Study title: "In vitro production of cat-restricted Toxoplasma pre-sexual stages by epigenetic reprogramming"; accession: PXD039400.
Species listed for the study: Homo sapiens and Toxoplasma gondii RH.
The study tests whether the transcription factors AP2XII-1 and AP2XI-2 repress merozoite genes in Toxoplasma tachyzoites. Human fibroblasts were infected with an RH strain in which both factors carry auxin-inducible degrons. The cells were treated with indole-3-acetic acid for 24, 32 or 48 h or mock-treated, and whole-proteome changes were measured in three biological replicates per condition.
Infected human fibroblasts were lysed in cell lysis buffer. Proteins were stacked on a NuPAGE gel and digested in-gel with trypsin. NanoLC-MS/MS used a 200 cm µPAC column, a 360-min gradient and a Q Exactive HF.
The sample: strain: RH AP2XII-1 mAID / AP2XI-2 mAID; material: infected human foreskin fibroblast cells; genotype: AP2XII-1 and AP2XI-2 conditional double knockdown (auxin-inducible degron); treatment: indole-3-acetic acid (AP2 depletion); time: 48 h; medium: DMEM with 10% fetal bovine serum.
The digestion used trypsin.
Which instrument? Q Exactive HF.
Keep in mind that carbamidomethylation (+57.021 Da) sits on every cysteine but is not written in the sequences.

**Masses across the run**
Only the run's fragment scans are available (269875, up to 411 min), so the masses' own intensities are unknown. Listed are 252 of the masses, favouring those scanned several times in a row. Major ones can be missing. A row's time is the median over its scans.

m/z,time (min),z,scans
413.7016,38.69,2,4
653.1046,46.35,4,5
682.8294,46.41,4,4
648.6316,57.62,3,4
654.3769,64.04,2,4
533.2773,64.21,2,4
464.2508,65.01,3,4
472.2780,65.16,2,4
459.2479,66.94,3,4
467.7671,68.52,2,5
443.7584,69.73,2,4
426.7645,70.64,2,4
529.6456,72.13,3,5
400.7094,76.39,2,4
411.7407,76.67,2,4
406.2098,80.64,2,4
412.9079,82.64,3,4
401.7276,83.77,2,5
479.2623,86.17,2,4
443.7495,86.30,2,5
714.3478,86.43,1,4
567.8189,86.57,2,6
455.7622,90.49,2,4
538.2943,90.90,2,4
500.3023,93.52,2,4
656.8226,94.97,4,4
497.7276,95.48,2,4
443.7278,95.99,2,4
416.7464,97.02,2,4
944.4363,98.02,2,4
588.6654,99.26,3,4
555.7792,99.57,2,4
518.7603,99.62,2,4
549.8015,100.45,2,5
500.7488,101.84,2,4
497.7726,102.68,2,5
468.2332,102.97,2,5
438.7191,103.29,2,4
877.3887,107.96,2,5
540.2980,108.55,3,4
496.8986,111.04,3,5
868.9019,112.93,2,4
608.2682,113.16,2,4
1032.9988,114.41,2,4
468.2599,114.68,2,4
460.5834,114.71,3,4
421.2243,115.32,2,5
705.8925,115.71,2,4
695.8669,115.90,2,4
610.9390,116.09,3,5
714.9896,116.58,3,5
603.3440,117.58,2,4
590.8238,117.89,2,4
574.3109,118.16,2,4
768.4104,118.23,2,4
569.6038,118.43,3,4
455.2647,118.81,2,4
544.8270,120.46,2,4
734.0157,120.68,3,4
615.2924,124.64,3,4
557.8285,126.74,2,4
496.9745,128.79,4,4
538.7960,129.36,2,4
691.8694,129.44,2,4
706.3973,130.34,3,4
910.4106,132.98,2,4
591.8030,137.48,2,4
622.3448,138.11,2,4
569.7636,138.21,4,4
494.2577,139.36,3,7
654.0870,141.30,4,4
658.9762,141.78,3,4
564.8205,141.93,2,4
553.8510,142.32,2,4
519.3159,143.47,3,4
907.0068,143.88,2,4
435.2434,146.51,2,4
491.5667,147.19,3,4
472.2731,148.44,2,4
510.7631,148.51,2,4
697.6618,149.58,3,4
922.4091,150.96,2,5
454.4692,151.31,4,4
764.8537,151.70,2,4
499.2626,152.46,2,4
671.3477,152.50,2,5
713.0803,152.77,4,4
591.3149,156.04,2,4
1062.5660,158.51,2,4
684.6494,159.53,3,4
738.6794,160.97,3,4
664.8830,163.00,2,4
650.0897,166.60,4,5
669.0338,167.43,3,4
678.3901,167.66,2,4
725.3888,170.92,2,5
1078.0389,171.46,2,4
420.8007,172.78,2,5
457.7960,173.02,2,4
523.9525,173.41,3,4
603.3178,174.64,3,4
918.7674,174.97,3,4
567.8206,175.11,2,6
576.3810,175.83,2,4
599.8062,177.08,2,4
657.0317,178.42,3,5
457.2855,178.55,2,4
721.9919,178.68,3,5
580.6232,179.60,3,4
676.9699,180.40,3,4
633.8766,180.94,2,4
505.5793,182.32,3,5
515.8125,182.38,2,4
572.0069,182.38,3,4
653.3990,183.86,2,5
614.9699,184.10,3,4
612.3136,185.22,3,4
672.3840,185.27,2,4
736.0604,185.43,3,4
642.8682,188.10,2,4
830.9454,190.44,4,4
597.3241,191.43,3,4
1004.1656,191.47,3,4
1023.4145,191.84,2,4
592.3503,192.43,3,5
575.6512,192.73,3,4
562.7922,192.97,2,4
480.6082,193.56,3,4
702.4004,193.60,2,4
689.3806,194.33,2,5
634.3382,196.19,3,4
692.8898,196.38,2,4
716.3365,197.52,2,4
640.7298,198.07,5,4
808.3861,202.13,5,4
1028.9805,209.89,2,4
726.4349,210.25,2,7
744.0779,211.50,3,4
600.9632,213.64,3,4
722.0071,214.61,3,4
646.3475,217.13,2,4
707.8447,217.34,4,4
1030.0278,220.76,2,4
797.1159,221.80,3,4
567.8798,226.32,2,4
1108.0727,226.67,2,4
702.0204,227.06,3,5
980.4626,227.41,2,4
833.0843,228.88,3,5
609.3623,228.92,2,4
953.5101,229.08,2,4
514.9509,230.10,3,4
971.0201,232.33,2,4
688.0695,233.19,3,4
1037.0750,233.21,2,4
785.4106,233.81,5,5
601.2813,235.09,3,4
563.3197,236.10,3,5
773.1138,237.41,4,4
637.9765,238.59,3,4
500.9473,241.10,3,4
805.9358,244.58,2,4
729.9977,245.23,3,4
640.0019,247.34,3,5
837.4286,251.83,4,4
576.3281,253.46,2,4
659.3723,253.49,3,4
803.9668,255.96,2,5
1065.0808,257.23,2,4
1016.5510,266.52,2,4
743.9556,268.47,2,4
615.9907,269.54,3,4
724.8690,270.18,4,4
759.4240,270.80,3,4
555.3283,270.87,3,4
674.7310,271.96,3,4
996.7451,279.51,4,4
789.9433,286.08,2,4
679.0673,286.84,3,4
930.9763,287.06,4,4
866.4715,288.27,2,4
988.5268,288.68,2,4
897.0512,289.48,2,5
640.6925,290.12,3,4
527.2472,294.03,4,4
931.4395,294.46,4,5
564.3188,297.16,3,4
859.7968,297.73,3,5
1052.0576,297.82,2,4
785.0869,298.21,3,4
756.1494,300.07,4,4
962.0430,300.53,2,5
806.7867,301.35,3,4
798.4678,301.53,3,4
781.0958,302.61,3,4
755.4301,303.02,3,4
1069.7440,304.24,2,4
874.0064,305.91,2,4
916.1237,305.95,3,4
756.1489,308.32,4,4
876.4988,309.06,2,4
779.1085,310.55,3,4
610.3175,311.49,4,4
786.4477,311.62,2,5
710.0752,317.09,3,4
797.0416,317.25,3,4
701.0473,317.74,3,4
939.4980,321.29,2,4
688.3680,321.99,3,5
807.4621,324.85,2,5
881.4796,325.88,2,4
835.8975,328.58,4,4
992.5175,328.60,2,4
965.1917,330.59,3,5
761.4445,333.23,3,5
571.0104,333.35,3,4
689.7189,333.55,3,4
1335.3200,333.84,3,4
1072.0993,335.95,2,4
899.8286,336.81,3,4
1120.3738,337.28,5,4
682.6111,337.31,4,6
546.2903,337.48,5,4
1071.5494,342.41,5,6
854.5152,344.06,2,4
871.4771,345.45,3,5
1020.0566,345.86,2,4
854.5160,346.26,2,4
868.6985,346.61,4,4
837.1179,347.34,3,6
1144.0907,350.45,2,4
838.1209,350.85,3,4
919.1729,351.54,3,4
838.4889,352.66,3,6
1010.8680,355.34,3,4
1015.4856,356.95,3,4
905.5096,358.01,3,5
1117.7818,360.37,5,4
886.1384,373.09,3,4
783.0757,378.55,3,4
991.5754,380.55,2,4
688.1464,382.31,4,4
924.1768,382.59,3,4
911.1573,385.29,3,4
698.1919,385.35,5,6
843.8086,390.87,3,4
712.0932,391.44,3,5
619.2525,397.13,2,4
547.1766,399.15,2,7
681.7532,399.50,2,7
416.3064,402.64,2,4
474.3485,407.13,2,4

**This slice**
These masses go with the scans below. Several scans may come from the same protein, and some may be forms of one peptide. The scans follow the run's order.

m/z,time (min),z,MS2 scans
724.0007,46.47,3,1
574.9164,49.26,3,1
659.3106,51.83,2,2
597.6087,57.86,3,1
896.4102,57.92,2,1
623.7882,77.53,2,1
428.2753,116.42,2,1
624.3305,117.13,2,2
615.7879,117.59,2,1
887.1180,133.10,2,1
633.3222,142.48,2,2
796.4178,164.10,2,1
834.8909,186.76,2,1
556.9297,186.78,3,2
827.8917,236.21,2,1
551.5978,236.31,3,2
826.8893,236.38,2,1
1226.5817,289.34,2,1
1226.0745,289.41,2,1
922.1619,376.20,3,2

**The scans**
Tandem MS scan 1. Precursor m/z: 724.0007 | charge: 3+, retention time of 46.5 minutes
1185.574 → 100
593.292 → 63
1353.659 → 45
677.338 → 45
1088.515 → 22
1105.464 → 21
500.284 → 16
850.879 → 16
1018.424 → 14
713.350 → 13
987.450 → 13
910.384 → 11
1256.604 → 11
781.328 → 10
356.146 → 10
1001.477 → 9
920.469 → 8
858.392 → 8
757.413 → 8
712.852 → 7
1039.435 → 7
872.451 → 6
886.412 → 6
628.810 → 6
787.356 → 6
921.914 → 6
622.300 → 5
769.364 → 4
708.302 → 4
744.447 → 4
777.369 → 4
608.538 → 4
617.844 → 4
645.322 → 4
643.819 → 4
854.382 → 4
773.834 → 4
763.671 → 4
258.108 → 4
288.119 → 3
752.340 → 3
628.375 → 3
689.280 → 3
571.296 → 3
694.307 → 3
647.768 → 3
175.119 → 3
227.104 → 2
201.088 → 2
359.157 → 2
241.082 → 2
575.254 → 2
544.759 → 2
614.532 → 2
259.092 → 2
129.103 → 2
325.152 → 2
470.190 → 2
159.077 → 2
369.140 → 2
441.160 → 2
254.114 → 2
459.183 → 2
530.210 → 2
Match: TGEAEEEAPAPSEDEKPVER
How sure: confident, 99%
Protein: Uncharacterized protein (BN1205_079060, A0A125YSZ3, Toxoplasma gondii)
Marked peaks: y_1+ +R (175.119), y_4+ +PVE (500.284), y_5+ +K (628.375), y_6+ +E (757.413), y_7+ +D (872.451), y_8+ +E (1001.477), y_9+ +S (1088.515), y_9++ (544.759), y_10+ +P (1185.574), y_10++ (593.292), y_11+ +A (1256.604), y_11++ (628.810), y_12+ +P (1353.659), y_12++ (677.338), y_13++ +A (712.852), y_14++ +E (777.369), b_2+ +TG (159.077), b_3+ +E (288.119), b_4+ +A (359.157), b_5-H2O+ (470.190), int. EA (201.088), int. EE-H2O (241.082), int. GEA (258.108), int. EE (259.092), y_13++ iso1 (713.350)

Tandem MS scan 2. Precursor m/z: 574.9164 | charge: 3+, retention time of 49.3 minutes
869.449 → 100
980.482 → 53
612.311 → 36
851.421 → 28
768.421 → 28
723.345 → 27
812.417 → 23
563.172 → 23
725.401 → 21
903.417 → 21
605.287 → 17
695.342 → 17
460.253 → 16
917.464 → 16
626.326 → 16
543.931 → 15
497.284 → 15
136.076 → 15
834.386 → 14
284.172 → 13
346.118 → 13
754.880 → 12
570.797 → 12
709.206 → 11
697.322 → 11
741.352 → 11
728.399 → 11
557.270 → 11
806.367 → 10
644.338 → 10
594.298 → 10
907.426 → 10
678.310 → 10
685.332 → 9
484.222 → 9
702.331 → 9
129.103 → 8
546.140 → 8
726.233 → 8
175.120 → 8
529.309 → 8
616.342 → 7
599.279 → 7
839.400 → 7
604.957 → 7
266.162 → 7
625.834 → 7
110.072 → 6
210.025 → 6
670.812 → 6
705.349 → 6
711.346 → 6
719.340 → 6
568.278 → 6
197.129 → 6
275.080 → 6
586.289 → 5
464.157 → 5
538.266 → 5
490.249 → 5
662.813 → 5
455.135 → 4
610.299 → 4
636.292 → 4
Match: CNACGYQGSLDNVHK
How sure: confident, 99%
Protein: Putative eukaryotic initiation factor-5 (TGRH88_027810, A0A7J6K814, Toxoplasma gondii)
Marked peaks: y_2+ +HK (284.172), y_4+ +NV (497.284), y_5+ +D (612.311), y_6+ +L (725.401), y_8+ +GS (869.449), b_2+ +CN (275.080), b_3+ +A (346.118), b_5+ +CG (563.172), b_6+ +Y (726.233), y_1-H2O+ (129.103), y_2-H2O+ (266.162), y_5-H2O+ (594.298), y_9-NH3+ (980.482), y_9-H2O++ (490.249), b_5-NH3+ (546.140), b_6-NH3+ (709.206), imm H (110.072), imm Y (136.076)

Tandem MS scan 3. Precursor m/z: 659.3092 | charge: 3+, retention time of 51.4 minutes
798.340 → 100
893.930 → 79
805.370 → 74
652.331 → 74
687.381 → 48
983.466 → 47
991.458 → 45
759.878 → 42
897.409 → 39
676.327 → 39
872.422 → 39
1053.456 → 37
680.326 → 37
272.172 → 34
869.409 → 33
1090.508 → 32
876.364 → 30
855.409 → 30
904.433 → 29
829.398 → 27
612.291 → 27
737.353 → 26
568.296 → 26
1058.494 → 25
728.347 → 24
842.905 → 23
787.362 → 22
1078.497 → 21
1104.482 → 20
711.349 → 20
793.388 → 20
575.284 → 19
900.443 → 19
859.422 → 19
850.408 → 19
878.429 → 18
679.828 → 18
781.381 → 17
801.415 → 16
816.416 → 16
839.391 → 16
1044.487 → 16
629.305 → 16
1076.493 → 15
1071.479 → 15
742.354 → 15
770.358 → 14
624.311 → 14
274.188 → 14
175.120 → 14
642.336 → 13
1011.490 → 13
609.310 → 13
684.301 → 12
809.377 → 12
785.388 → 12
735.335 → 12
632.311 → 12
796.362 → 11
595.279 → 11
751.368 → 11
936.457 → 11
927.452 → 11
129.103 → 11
Match: RPADEDGGVSSVETADDVR with an M+1 precursor
How sure: confident, 99%
Protein: Uncharacterized protein (BN1205_079060, A0A125YSZ3, Toxoplasma gondii)
Marked peaks: y_1+ +R (175.120), y_2+ +V (274.188), y_5+ +ADD (575.284), y_6+ +T (676.327), y_7+ +E (805.370), y_8+ +V (904.433), y_9+ +S (991.458), y_10+ +S (1078.497), b_6+ (684.301), b_8+ +GG (798.340), b_9+ +V (897.409), b_11+ +SS (1071.479), y_7-H2O+ (787.362), b_11-H2O+ (1053.456), a_9+ (869.409)

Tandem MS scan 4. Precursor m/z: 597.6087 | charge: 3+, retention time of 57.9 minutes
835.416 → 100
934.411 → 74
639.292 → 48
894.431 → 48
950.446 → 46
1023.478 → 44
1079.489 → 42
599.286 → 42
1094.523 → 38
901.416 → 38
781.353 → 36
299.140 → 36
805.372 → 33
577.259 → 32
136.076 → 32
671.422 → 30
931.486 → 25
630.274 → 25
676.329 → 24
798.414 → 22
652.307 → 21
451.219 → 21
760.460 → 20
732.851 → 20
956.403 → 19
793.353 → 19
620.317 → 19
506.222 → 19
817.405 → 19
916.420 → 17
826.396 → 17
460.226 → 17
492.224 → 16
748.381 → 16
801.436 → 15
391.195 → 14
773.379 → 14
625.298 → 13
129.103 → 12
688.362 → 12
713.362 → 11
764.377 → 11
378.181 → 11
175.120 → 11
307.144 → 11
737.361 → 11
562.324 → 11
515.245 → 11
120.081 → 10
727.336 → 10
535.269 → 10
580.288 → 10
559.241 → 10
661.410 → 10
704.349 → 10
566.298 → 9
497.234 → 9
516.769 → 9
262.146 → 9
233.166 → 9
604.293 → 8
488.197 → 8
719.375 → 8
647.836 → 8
Match: YYAADKEDPVFNACK
How sure: confident, 99%
Protein: Putative eukaryotic initiation factor-5 (TGRH88_027810, A0A7J6K814, Toxoplasma gondii)
Marked peaks: y_2+ +CK (307.144), y_3+ +A (378.181), y_4+ +N (492.224), y_5+ +F (639.292), y_7+ +PV (835.416), y_8+ +D (950.446), y_9+ +E (1079.489), y_10++ +K (604.293), y_13++ +AAD (732.851), b_8+ (956.403), y_1-H2O+ (129.103), y_14-H2O++ (805.372), a_2+ (299.140), int. DKED (488.197), imm F (120.081), imm Y (136.076)

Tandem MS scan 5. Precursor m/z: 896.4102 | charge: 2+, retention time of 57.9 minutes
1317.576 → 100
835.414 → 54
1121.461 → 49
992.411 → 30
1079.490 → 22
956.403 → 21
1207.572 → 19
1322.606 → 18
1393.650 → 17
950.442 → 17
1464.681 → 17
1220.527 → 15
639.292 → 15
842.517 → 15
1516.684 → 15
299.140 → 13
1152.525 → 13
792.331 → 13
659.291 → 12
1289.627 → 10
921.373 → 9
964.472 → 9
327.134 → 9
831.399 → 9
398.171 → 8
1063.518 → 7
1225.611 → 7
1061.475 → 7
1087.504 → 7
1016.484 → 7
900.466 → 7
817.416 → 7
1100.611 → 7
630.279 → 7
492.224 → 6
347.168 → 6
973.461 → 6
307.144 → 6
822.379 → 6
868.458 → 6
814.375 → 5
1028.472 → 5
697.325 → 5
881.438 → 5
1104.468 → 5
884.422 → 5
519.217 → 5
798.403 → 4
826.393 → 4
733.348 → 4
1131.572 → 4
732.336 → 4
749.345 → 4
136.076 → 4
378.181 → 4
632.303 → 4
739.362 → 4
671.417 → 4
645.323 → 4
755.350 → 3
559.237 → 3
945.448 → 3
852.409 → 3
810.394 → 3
Match: YYAADKEDPVFNACK with an M+1 precursor
How sure: confident, 99%
Protein: Putative eukaryotic initiation factor-5 (TGRH88_027810, A0A7J6K814, Toxoplasma gondii)
Marked peaks: y_2+ +CK (307.144), y_3+ +A (378.181), y_4+ +N (492.224), y_5+ +F (639.292), y_7+ +PV (835.414), y_8+ +D (950.442), y_9+ +E (1079.490), y_10+ +K (1207.572), y_11+ +D (1322.606), y_12+ +A (1393.650), y_12++ (697.325), y_13+ +A (1464.681), y_14++ +Y (814.375), b_2+ +YY (327.134), b_3+ +A (398.171), b_8+ (956.403), b_10+ +PV (1152.525), y_9-H2O+ (1061.475), a_2+ (299.140), imm Y (136.076)

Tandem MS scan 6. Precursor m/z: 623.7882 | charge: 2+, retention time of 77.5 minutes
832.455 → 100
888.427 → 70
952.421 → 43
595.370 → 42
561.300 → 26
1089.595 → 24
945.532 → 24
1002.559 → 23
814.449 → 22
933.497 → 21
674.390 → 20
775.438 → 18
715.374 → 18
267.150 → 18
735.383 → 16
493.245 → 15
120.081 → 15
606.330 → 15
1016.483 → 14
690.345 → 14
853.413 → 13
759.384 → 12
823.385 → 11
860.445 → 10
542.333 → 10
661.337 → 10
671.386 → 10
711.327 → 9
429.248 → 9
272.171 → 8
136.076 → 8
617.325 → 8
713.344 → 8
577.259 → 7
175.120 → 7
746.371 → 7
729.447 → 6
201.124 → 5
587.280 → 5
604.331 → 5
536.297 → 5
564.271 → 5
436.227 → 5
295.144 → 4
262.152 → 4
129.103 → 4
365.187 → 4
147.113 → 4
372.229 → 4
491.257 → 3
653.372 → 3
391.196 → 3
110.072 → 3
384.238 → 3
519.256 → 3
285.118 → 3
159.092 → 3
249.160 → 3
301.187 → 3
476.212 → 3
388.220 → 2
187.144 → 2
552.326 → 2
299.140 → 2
Match: FFGCELGAM(+15.99)AK
How sure: confident, 99%
Protein: Putative eukaryotic initiation factor-5 (TGRH88_027810, A0A7J6K814, Toxoplasma gondii)
Marked peaks: y_1+ +K (147.113), y_3+ +M(+15.99)A (365.187), y_4+ +A (436.227), y_5+ +G (493.245), y_6+ +L (606.330), y_9+ +GCE (952.421), b_2+ +FF (295.144), y_1-H2O+ (129.103), y_2-NH3+ (201.124), y_3-CH4SO+ (301.187), y_5-CH4SO+ (429.248), y_6-CH4SO+ (542.333), y_9-CH4SO+ (888.427), a_2+ (267.150), imm F (120.081)

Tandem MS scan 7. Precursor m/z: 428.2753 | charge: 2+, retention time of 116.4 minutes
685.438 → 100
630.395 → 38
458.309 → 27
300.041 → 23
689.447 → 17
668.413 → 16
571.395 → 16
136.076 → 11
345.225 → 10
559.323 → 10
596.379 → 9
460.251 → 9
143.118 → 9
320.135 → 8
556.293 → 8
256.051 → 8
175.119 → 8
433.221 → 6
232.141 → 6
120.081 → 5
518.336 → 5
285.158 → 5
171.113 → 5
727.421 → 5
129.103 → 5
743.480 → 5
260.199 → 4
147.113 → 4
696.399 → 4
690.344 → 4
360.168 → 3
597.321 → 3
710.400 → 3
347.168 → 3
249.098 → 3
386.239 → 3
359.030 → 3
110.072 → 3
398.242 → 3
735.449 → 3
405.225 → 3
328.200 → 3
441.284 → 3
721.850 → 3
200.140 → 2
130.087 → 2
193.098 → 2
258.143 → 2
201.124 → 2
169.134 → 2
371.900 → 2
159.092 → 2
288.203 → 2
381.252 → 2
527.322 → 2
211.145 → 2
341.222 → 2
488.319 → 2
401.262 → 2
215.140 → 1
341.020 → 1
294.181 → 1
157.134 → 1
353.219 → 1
Match: AVNLLGLR
How sure: confident, 99%
Protein: Toxoplasma gondii family C protein (BN1205_042350, A0A0F7URQ0, Toxoplasma gondii)
Marked peaks: y_1+ +R (175.119), y_2+ +L (288.203), y_3+ +G (345.225), y_4+ +L (458.309), y_5+ +L (571.395), y_6+ +N (685.438), b_2+ +AV (171.113), b_3+ +N (285.158), b_4+ +L (398.242), y_3-NH3+ (328.200), y_4-NH3+ (441.284), y_6-NH3+ (668.413), a_2+ (143.118), int. NLL (341.222)

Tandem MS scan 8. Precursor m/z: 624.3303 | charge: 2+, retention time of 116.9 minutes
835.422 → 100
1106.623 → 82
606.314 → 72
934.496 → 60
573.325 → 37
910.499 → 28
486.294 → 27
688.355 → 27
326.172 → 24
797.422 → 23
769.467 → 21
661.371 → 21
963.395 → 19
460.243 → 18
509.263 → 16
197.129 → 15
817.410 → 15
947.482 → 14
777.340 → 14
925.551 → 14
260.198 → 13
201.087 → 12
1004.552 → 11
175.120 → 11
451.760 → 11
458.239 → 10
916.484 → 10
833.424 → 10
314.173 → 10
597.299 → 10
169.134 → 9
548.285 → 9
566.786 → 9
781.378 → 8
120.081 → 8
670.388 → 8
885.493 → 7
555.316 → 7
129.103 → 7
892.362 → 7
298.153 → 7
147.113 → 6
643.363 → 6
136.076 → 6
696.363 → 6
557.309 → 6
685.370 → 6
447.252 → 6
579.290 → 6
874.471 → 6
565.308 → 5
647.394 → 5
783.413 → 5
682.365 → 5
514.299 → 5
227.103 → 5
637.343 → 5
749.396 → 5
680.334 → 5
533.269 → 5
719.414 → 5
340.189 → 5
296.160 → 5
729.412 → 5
Match: EALVFDSPELK
How sure: confident, 99%
Protein: Putative eukaryotic initiation factor-5 (TGRH88_027810, A0A7J6K814, Toxoplasma gondii)
Marked peaks: y_1+ +K (147.113), y_2+ +L (260.198), y_4+ +PE (486.294), y_5+ +S (573.325), y_6+ +D (688.355), y_7+ +F (835.422), y_8+ +V (934.496), b_2+ +EA (201.087), b_3+ +L (314.173), y_1-H2O+ (129.103), y_5-H2O+ (555.316), y_7-H2O+ (817.410), y_8-H2O+ (916.484), b_3-H2O+ (296.160), int. PEL (340.189), imm F (120.081)
Apparently also in the isolation window: HPEALLPFADDEEQTR (3+, m/z 623.30): y_1+ (175.120), y_4+ (533.269), b_5+ (548.285), b_6+ (661.371), y_6+ (777.340), y_7+ (892.362)

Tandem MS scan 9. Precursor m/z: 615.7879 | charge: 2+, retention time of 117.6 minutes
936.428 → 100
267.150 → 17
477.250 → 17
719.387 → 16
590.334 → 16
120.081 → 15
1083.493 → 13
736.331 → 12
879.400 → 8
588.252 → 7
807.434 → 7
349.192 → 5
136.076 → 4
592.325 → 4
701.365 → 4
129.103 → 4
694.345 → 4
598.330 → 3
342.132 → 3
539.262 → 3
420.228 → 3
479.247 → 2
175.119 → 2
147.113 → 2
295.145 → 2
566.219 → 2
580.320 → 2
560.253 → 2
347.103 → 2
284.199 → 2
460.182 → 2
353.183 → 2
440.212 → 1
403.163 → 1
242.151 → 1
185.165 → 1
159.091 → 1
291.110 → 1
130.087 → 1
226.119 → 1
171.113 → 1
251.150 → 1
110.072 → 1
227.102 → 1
Against scan 6, this peptide measures about 16.00 Da lighter. Recurring here: that scan's b_2+ and y_1+. Shifted by that mass: that scan's y_3+ to 349.192, y_4+ to 420.228, y_5+ to 477.250, y_6+ to 590.334, y_9+ to 936.428.
Match: FFGCELGAMAK
How sure: confident, 99%
Protein: Putative eukaryotic initiation factor-5 (TGRH88_027810, A0A7J6K814, Toxoplasma gondii)
Marked peaks: y_1+ +K (147.113), y_3+ +MA (349.192), y_4+ +A (420.228), y_5+ +G (477.250), y_6+ +L (590.334), y_8+ +CE (879.400), y_8++ (440.212), y_9+ +G (936.428), y_10+ +F (1083.493), b_2+ +FF (295.145), y_1-H2O+ (129.103), y_1-NH3+ (130.087), y_7-H2O+ (701.365), a_2+ (267.150), int. LG (171.113), int. LGA (242.151), int. GCE (347.103), int. CEL (403.163), imm F (120.081)

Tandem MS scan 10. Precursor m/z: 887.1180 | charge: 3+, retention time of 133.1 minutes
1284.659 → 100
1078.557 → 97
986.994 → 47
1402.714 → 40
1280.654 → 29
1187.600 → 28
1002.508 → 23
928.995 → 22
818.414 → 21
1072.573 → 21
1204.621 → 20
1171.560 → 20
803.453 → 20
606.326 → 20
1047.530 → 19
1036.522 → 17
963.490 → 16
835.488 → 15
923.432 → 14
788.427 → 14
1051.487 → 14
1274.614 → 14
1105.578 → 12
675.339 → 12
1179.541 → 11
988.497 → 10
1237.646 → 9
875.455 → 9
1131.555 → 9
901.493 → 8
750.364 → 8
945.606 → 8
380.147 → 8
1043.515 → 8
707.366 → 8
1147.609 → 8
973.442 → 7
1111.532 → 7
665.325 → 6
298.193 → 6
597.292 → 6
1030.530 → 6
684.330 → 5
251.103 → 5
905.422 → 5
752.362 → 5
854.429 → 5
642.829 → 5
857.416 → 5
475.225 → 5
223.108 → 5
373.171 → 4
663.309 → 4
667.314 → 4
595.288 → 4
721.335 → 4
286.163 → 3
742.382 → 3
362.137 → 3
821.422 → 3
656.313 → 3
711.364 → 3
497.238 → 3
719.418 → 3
Match: NPTSAAAAPPSSLDAASALCPPHLPSR with an M+3 precursor
How sure: tentative, 60%
Protein: Uncharacterized protein (BN1205_079060, A0A125YSZ3, Toxoplasma gondii), if the peptide is right
Marked peaks: y_7+ (803.453), y_8+ +C (963.490), y_10+ +AL (1147.609), y_19++ (986.994), b_8+ (684.330), b_7-H2O+ (595.288), b_8-NH3+ (667.314)

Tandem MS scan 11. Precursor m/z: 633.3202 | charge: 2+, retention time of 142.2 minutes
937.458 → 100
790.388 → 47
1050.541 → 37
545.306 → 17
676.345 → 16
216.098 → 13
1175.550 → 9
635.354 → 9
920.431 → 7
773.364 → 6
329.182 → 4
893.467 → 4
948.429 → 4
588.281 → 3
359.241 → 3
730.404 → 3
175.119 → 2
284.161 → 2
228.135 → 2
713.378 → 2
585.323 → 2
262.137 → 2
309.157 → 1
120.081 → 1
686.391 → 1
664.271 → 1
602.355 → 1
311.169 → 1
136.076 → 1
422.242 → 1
Match: TNIFNMGEIAR
How sure: confident, 99%
Protein: Putative eukaryotic initiation factor-5 (TGRH88_027810, A0A7J6K814, Toxoplasma gondii)
Marked peaks: y_1+ +R (175.119), y_3+ +IA (359.241), y_5+ +GE (545.306), y_6+ +M (676.345), y_7+ +N (790.388), y_8+ +F (937.458), y_9+ +I (1050.541), b_2+ +TN (216.098), b_3+ +I (329.182), y_7-NH3+ (773.364), y_8-NH3+ (920.431), b_3-H2O+ (311.169), int. NI (228.135), imm F (120.081)

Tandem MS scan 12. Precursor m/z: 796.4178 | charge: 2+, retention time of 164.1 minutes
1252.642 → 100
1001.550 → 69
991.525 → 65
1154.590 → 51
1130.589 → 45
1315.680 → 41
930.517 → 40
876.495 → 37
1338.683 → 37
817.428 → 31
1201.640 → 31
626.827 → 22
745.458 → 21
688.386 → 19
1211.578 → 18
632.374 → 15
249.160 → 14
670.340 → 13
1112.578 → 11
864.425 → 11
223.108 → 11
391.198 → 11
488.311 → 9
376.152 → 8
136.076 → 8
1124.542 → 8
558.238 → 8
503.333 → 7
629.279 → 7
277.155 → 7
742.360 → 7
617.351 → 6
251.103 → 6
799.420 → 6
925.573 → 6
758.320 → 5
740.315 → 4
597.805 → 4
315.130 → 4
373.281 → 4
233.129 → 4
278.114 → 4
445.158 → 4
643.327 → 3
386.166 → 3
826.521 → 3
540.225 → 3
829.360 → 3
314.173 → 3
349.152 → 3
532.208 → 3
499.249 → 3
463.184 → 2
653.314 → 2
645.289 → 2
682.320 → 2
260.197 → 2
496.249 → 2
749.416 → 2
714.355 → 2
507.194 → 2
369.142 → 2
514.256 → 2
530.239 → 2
Match: LYNAEALEAEDILK
How sure: confident, 99%
Protein: Putative eukaryotic initiation factor-5 (TGRH88_027810, A0A7J6K814, Toxoplasma gondii)
Marked peaks: y_2+ +LK (260.197), y_3+ +I (373.281), y_4+ +D (488.311), y_5+ +E (617.351), y_6+ +A (688.386), y_7+ +E (817.428), y_8+ +L (930.517), y_9+ +A (1001.550), y_10+ +E (1130.589), y_11+ +A (1201.640), y_12+ +N (1315.680), b_2+ +LY (277.155), b_3+ +N (391.198), y_7-H2O+ (799.420), y_10-H2O+ (1112.578), b_6-NH3+ (645.289), a_2+ (249.160), int. YN (278.114), int. EAL (314.173), int. NAE (315.130), int. YNA (349.152), int. NAEA (386.166), int. EAED (445.158), imm Y (136.076)
Apparently also in the isolation window: SYSPYDMLESIRK (2+, m/z 794.89): b_2+ (251.103), y_4+ (503.333), y_5+ (632.374), y_6+ (745.458), y_7+ (876.495), y_8+ (991.525), y_9+ (1154.590)

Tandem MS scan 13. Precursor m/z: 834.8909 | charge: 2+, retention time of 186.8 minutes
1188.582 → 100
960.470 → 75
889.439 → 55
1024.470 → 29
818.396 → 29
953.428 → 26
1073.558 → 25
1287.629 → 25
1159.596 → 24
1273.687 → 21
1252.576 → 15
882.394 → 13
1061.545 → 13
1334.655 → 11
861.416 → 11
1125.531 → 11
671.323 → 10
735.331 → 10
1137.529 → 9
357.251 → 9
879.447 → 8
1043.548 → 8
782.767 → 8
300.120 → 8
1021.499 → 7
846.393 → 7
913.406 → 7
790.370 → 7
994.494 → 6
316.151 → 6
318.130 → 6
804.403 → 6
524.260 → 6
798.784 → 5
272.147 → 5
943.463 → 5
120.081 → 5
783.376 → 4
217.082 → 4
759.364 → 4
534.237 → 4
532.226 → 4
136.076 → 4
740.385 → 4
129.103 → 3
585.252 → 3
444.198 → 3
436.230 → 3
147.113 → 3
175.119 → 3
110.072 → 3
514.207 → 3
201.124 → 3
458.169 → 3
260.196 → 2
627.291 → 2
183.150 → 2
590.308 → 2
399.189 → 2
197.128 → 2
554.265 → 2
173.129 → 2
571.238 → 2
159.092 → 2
Match: SETVDLAAFFHEM(+15.99)R
How sure: confident, 99%
Protein: Putative eukaryotic initiation factor-5 (TGRH88_027810, A0A7J6K814, Toxoplasma gondii)
Marked peaks: y_1+ +R (175.119), y_5+ (735.331), y_6+ +F (882.394), y_7+ +A (953.428), y_8+ +A (1024.470), y_10+ +DL (1252.576), b_2+ +SE (217.082), b_3+ +T (318.130), b_5+ +VD (532.226), y_4-CH4SO+ (524.260), y_5-CH4SO+ (671.323), y_6-CH4SO+ (818.396), y_7-CH4SO+ (889.439), y_8-CH4SO+ (960.470), y_9-CH4SO+ (1073.558), y_10-CH4SO+ (1188.582), b_3-H2O+ (300.120), b_4-H2O+ (399.189), int. TVD (316.151), imm H (110.072), imm F (120.081)

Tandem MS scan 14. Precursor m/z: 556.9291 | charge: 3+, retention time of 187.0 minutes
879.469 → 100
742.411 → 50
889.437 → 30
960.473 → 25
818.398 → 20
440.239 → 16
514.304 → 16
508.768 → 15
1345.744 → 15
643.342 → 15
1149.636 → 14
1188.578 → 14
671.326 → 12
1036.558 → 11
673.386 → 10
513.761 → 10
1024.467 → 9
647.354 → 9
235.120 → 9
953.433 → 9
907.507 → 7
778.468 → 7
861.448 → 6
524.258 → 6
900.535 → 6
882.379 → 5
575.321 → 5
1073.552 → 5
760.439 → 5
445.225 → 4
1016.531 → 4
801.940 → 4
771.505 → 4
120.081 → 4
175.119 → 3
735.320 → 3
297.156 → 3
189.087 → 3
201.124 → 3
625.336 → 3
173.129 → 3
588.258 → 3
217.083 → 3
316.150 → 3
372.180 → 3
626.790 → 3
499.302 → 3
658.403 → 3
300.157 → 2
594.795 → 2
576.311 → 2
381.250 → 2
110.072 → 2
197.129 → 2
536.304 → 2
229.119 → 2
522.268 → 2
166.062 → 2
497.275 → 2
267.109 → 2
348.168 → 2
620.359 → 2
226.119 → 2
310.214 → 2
The same neutral mass as scan 13, at another charge and at about the same time. Recurring here: that scan's b_2+, y_1+, y_5+, y_6+, y_7+ and y_8+.
Match: SETVDLAAFFHEM(+15.99)R
How sure: fairly confident, 90%
Protein: Putative eukaryotic initiation factor-5 (TGRH88_027810, A0A7J6K814, Toxoplasma gondii)
Marked peaks: y_1+ +R (175.119), y_4+ +HEM(+15.99) (588.258), y_5+ +F (735.320), y_6+ +F (882.379), y_7+ +A (953.433), y_8+ +A (1024.467), y_10++ +DL (626.790), b_2+ +SE (217.083), y_4-CH4SO+ (524.258), y_5-CH4SO+ (671.326), y_6-CH4SO+ (818.398), y_7-CH4SO+ (889.437), y_8-CH4SO+ (960.473), y_9-CH4SO+ (1073.552), y_10-CH4SO+ (1188.578), y_10-CH4SO++ (594.795), a_2+ (189.087), imm H (110.072), imm F (120.081)
Apparently also in the isolation window: EHPVLALPGAPAQFPVLEEHRPLQK (5+, m/z 555.51): b_2+ (267.109), b_5+ (576.311), b_6+ (647.354), b_7+ (760.439), y_6+ (778.468), y_7+ (907.507), y_8+ (1036.558), y_9+ (1149.636)

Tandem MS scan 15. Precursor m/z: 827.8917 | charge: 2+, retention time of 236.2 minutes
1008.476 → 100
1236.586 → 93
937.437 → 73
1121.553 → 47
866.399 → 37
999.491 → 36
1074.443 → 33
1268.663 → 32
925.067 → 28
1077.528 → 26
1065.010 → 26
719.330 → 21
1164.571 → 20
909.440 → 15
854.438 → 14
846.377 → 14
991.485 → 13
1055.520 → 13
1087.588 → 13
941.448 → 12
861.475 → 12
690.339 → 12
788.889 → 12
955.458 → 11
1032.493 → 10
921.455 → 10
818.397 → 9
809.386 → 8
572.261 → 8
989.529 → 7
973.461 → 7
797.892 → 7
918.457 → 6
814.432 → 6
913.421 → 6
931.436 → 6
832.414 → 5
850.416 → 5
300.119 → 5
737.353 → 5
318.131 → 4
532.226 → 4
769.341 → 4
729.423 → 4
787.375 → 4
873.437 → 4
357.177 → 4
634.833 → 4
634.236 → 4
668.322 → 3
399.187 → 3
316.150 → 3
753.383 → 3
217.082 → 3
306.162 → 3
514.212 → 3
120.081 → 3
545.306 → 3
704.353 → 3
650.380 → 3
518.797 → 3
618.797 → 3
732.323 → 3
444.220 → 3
Match: SETVDLAAFFHEMR with an M+2 precursor
How sure: confident, 99%
Protein: Putative eukaryotic initiation factor-5 (TGRH88_027810, A0A7J6K814, Toxoplasma gondii)
Marked peaks: y_2+ +MR (306.162), y_4+ +HE (572.261), y_5+ +F (719.330), y_6+ +F (866.399), y_7+ +A (937.437), y_8+ +A (1008.476), y_9+ +L (1121.553), y_10+ +D (1236.586), y_10++ (618.797), b_2+ +SE (217.082), b_3+ +T (318.131), b_5+ +VD (532.226), b_3-H2O+ (300.119), b_4-H2O+ (399.187), b_5-H2O+ (514.212), int. TVD (316.150), imm F (120.081)

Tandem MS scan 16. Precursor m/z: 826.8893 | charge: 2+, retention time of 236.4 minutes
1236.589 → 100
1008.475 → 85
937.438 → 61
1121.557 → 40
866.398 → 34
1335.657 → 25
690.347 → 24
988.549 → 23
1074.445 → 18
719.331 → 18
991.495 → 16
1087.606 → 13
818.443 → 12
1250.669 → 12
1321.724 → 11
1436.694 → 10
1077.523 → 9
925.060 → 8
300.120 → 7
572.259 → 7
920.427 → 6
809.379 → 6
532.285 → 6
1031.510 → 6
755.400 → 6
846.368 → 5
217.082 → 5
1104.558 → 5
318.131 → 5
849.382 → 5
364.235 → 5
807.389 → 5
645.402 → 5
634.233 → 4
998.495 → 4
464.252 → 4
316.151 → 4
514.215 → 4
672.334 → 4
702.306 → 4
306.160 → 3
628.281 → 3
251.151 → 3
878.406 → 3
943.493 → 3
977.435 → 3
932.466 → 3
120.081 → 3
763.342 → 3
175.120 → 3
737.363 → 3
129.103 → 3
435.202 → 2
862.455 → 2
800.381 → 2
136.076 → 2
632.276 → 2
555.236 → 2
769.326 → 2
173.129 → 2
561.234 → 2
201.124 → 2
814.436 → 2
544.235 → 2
Compared with scan 14, this peptide measures about 16.00 Da lighter. The peaks in common include scan 14's b_2+ and y_1+. Moved by the same mass: scan 14's y_4+ to 572.259, y_5+ to 719.331, y_7+ to 937.438, y_8+ to 1008.475.
Match: SETVDLAAFFHEMR
How sure: confident, 99%
Protein: Putative eukaryotic initiation factor-5 (TGRH88_027810, A0A7J6K814, Toxoplasma gondii)
Marked peaks: y_1+ +R (175.120), y_2+ +M (306.160), y_3+ +E (435.202), y_4+ +H (572.259), y_5+ +F (719.331), y_6+ +F (866.398), y_7+ +A (937.438), y_8+ +A (1008.475), y_9+ +L (1121.557), y_10+ +D (1236.589), y_11+ +V (1335.657), y_12+ +T (1436.694), b_2+ +SE (217.082), b_3+ +T (318.131), y_4-NH3+ (555.236), y_5-NH3+ (702.306), y_6-NH3+ (849.382), b_3-H2O+ (300.120), b_5-H2O+ (514.215), int. TV-CO (173.129), int. TV (201.124), int. TVD (316.151), imm F (120.081)
Apparently also in the isolation window: LHLPALGCELTTMSQEQAAYVGIKPEGPYK (4+, m/z 826.17): b_2+ (251.151), b_3+ (364.235), y_4+ (464.252), y_6+ (690.347), y_7+ (818.443), y_9+ (988.549), y_12+ (1321.724)

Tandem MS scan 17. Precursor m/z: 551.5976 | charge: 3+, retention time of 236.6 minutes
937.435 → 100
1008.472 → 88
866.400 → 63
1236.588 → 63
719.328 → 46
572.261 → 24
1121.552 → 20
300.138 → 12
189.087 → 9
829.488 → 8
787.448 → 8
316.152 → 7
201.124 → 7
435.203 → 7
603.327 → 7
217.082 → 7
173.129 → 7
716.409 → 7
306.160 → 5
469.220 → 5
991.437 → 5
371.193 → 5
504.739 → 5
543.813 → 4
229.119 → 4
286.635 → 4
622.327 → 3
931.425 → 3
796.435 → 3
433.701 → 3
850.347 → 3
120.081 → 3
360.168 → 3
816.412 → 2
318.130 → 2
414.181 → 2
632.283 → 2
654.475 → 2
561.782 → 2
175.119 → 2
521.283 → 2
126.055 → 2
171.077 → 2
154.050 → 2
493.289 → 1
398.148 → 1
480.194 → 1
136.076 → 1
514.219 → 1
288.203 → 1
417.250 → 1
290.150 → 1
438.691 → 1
Same neutral mass as scan 16, in a different charge state and at about the same time. Recurring here: that scan's y_3+, y_4+, y_5+, y_6+, y_7+, y_8+, y_9+ and y_10+.
Match: SETVDLAAFFHEMR
How sure: confident, 99%
Protein: Putative eukaryotic initiation factor-5 (TGRH88_027810, A0A7J6K814, Toxoplasma gondii)
Marked peaks: y_1+ +R (175.119), y_2+ +M (306.160), y_3+ +E (435.203), y_4+ +H (572.261), y_4++ (286.635), y_5+ +F (719.328), y_5++ (360.168), y_6+ +F (866.400), y_6++ (433.701), y_7+ +A (937.435), y_7++ (469.220), y_8+ +A (1008.472), y_8++ (504.739), y_9+ +L (1121.552), y_10+ +D (1236.588), b_2+ +SE (217.082), b_3+ +T (318.130), y_8-NH3+ (991.437), b_5-H2O+ (514.219), a_2+ (189.087), int. TV-CO (173.129), int. TV (201.124), int. DL (229.119), int. AAF (290.150), int. TVD (316.152), int. DLAA (371.193), int. HEM (398.148), int. FHE (414.181), imm F (120.081)

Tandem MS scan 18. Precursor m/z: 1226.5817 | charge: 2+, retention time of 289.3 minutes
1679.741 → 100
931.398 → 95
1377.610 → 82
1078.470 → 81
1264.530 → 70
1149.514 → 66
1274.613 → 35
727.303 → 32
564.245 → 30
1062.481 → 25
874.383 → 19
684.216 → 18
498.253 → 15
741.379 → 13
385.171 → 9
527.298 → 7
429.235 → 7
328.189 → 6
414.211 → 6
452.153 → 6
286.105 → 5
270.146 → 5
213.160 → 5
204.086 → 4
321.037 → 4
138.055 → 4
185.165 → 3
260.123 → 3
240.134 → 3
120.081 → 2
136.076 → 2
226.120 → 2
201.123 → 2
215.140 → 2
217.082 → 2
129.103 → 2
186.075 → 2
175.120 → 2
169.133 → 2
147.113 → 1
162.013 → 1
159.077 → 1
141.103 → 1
Match: VLDTSVSASDVLDAFGFYCQEK with an M+1 precursor
How sure: confident, 99%
Protein: Putative eukaryotic initiation factor-5 (TGRH88_027810, A0A7J6K814, Toxoplasma gondii)
Marked peaks: y_1+ +K (147.113), y_4+ +CQE (564.245), y_5+ +Y (727.303), y_6+ +F (874.383), y_7+ +G (931.398), y_8+ +F (1078.470), y_9+ +A (1149.514), y_10+ +D (1264.530), y_11+ +L (1377.610), y_19++ (1062.481), b_2+ +VL (213.160), b_3+ +D (328.189), b_4+ +T (429.235), y_1-H2O+ (129.103), b_5-H2O+ (498.253), a_2+ (185.165), int. SA (159.077), int. DT (217.082), imm F (120.081), imm Y (136.076)

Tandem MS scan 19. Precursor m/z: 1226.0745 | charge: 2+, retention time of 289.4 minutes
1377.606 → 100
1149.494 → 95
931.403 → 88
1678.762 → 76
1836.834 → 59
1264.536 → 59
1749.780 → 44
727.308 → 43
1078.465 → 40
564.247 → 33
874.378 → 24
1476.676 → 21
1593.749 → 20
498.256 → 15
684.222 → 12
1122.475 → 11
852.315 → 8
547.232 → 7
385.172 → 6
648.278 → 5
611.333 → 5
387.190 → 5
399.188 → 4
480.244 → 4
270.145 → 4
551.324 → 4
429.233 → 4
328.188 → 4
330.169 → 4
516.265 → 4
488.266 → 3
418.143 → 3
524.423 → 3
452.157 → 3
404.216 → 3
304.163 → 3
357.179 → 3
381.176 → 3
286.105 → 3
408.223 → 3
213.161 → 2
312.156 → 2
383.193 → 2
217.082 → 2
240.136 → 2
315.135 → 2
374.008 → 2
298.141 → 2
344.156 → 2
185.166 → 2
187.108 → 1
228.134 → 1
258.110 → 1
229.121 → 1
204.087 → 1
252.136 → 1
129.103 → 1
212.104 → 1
Match: VLDTSVSASDVLDAFGFYCQEK
How sure: confident, 99%
Protein: Putative eukaryotic initiation factor-5 (TGRH88_027810, A0A7J6K814, Toxoplasma gondii)
Marked peaks: y_3+ +QEK (404.216), y_4+ +C (564.247), y_5+ +Y (727.308), y_6+ +F (874.378), y_7+ +G (931.403), y_8+ +F (1078.465), y_9+ +A (1149.494), y_10+ +D (1264.536), y_11+ +L (1377.606), y_12+ +V (1476.676), y_14+ +SD (1678.762), y_15+ +A (1749.780), y_16+ +S (1836.834), b_2+ +VL (213.161), b_3+ +D (328.188), b_4+ +T (429.233), b_5+ +S (516.265), y_1-H2O+ (129.103), y_3-NH3+ (387.190), b_5-H2O+ (498.256), a_2+ (185.166), int. SV (187.108), int. DT (217.082), int. LD (229.121), int. QE (258.110), int. LDT-H2O (312.156), int. LDT (330.169), int. CQE (418.143)

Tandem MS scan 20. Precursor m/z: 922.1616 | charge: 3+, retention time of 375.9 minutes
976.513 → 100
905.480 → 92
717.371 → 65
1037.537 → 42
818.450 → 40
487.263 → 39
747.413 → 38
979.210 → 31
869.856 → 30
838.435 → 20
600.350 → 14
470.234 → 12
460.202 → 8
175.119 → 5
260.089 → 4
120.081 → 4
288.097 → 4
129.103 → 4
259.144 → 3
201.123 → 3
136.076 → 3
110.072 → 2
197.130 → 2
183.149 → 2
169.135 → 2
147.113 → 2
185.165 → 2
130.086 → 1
Match: DSGLSGGRPPLPVEALELASAFLPQSR
How sure: fairly confident, 90%
Protein: Uncharacterized protein (BN1205_079060, A0A125YSZ3, Toxoplasma gondii)
Marked peaks: y_1+ +R (175.119), y_4+ +PQS (487.263), y_5+ +L (600.350), y_6+ +F (747.413), y_7+ +A (818.450), y_8+ +S (905.480), y_9+ +A (976.513), b_3+ +DSG (260.089), b_5+ +LS (460.202), b_11+ (1037.537), b_15++ (717.371), b_17++ +LE (838.435), y_4-NH3+ (470.234), int. PV-CO (169.135), int. PV (197.130), int. LS (201.123), imm F (120.081)

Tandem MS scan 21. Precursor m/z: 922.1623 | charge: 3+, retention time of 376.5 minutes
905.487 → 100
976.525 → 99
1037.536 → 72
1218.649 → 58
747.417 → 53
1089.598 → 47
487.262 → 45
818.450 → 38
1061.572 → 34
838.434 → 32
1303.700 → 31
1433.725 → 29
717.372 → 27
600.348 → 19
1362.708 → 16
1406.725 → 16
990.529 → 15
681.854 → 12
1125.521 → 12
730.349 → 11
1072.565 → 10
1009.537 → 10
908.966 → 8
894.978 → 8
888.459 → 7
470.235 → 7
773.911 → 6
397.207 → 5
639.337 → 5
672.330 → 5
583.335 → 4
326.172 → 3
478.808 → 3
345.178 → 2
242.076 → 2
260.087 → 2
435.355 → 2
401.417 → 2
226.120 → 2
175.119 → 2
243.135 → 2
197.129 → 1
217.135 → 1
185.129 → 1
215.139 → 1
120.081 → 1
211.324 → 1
The same precursor as scan 20. Recurring here: that scan's b_17++, y_1+, y_4+, y_5+, y_6+, y_7+, y_8+ and y_9+.
Match: DSGLSGGRPPLPVEALELASAFLPQSR
How sure: confident, 99%
Protein: Uncharacterized protein (BN1205_079060, A0A125YSZ3, Toxoplasma gondii)
Marked peaks: y_1+ +R (175.119), y_4+ +PQS (487.262), y_5+ +L (600.348), y_6+ +F (747.417), y_7+ +A (818.450), y_8+ +S (905.487), y_9+ +A (976.525), y_10+ +L (1089.598), y_11+ +E (1218.649), b_3+ +DSG (260.087), b_8+ (730.349), b_11+ +PPL (1037.536), b_14+ +PVE (1362.708), b_14++ (681.854), b_15+ +A (1433.725), b_15++ (717.372), b_16++ +L (773.911), b_17++ +E (838.434), b_18++ +L (894.978), b_21++ +ASA (1009.537), y_4-NH3+ (470.235), y_8-NH3+ (888.459), y_10-NH3+ (1072.565), b_3-H2O+ (242.076), int. AL (185.129), int. PV (197.129), int. LE-CO (215.139), int. PQ (226.120), int. LE (243.135), int. PVE (326.172), int. SGLS (345.178), int. PVEA (397.207), int. PVEALE (639.337), imm F (120.081)

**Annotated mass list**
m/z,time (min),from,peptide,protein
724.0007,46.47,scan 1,TGEAEEEAPAPSEDEKPVER,Uncharacterized protein (A0A125YSZ3)
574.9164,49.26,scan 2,CNACGYQGSLDNVHK,Putative eukaryotic initiation factor-5 (A0A7J6K814)
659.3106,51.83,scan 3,RPADEDGGVSSVETADDVR with an M+1 precursor,Uncharacterized protein (A0A125YSZ3)
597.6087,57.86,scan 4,YYAADKEDPVFNACK,Putative eukaryotic initiation factor-5 (A0A7J6K814)
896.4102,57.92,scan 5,YYAADKEDPVFNACK with an M+1 precursor,Putative eukaryotic initiation factor-5 (A0A7J6K814)
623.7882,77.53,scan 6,FFGCELGAM(+15.99)AK,Putative eukaryotic initiation factor-5 (A0A7J6K814)
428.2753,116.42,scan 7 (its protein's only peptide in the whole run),AVNLLGLR,Toxoplasma gondii family C protein (A0A0F7URQ0) (rests on one peptide)
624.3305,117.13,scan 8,EALVFDSPELK,Putative eukaryotic initiation factor-5 (A0A7J6K814)
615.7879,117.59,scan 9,FFGCELGAMAK,Putative eukaryotic initiation factor-5 (A0A7J6K814)
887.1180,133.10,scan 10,NPTSAAAAPPSSLDAASALCPPHLPSR with an M+3 precursor (uncertain),"Uncharacterized protein (A0A125YSZ3), if the peptide is right"
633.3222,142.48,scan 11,TNIFNMGEIAR,Putative eukaryotic initiation factor-5 (A0A7J6K814)
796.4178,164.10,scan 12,LYNAEALEAEDILK,Putative eukaryotic initiation factor-5 (A0A7J6K814)
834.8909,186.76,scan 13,SETVDLAAFFHEM(+15.99)R,Putative eukaryotic initiation factor-5 (A0A7J6K814)
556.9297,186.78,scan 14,SETVDLAAFFHEM(+15.99)R,Putative eukaryotic initiation factor-5 (A0A7J6K814)
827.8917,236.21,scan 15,SETVDLAAFFHEMR with an M+2 precursor,Putative eukaryotic initiation factor-5 (A0A7J6K814)
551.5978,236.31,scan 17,SETVDLAAFFHEMR,Putative eukaryotic initiation factor-5 (A0A7J6K814)
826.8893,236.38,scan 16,SETVDLAAFFHEMR,Putative eukaryotic initiation factor-5 (A0A7J6K814)
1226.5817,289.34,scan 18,VLDTSVSASDVLDAFGFYCQEK with an M+1 precursor,Putative eukaryotic initiation factor-5 (A0A7J6K814)
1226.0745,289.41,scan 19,VLDTSVSASDVLDAFGFYCQEK,Putative eukaryotic initiation factor-5 (A0A7J6K814)
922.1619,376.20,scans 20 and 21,DSGLSGGRPPLPVEALELASAFLPQSR,Uncharacterized protein (A0A125YSZ3)

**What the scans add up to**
- Scans 1, 3, 20 and 21: 3 peptides of Uncharacterized protein (BN1205_079060, A0A125YSZ3, Toxoplasma gondii). These scans cover residues 560-586, 1968-1987 and 2158-2176 of its 2496 residues. Scan 10 may belong here too.
- Scans 2, 4, 5, 6, 8, 9, 11, 12, 13, 14, 15, 16, 17, 18 and 19: 8 peptides of Putative eukaryotic initiation factor-5 (TGRH88_027810, A0A7J6K814, Toxoplasma gondii). These scans cover residues 35-45, 57-67, 121-135, 252-262, 275-288, 329-350 and 365-393 of its 414 residues.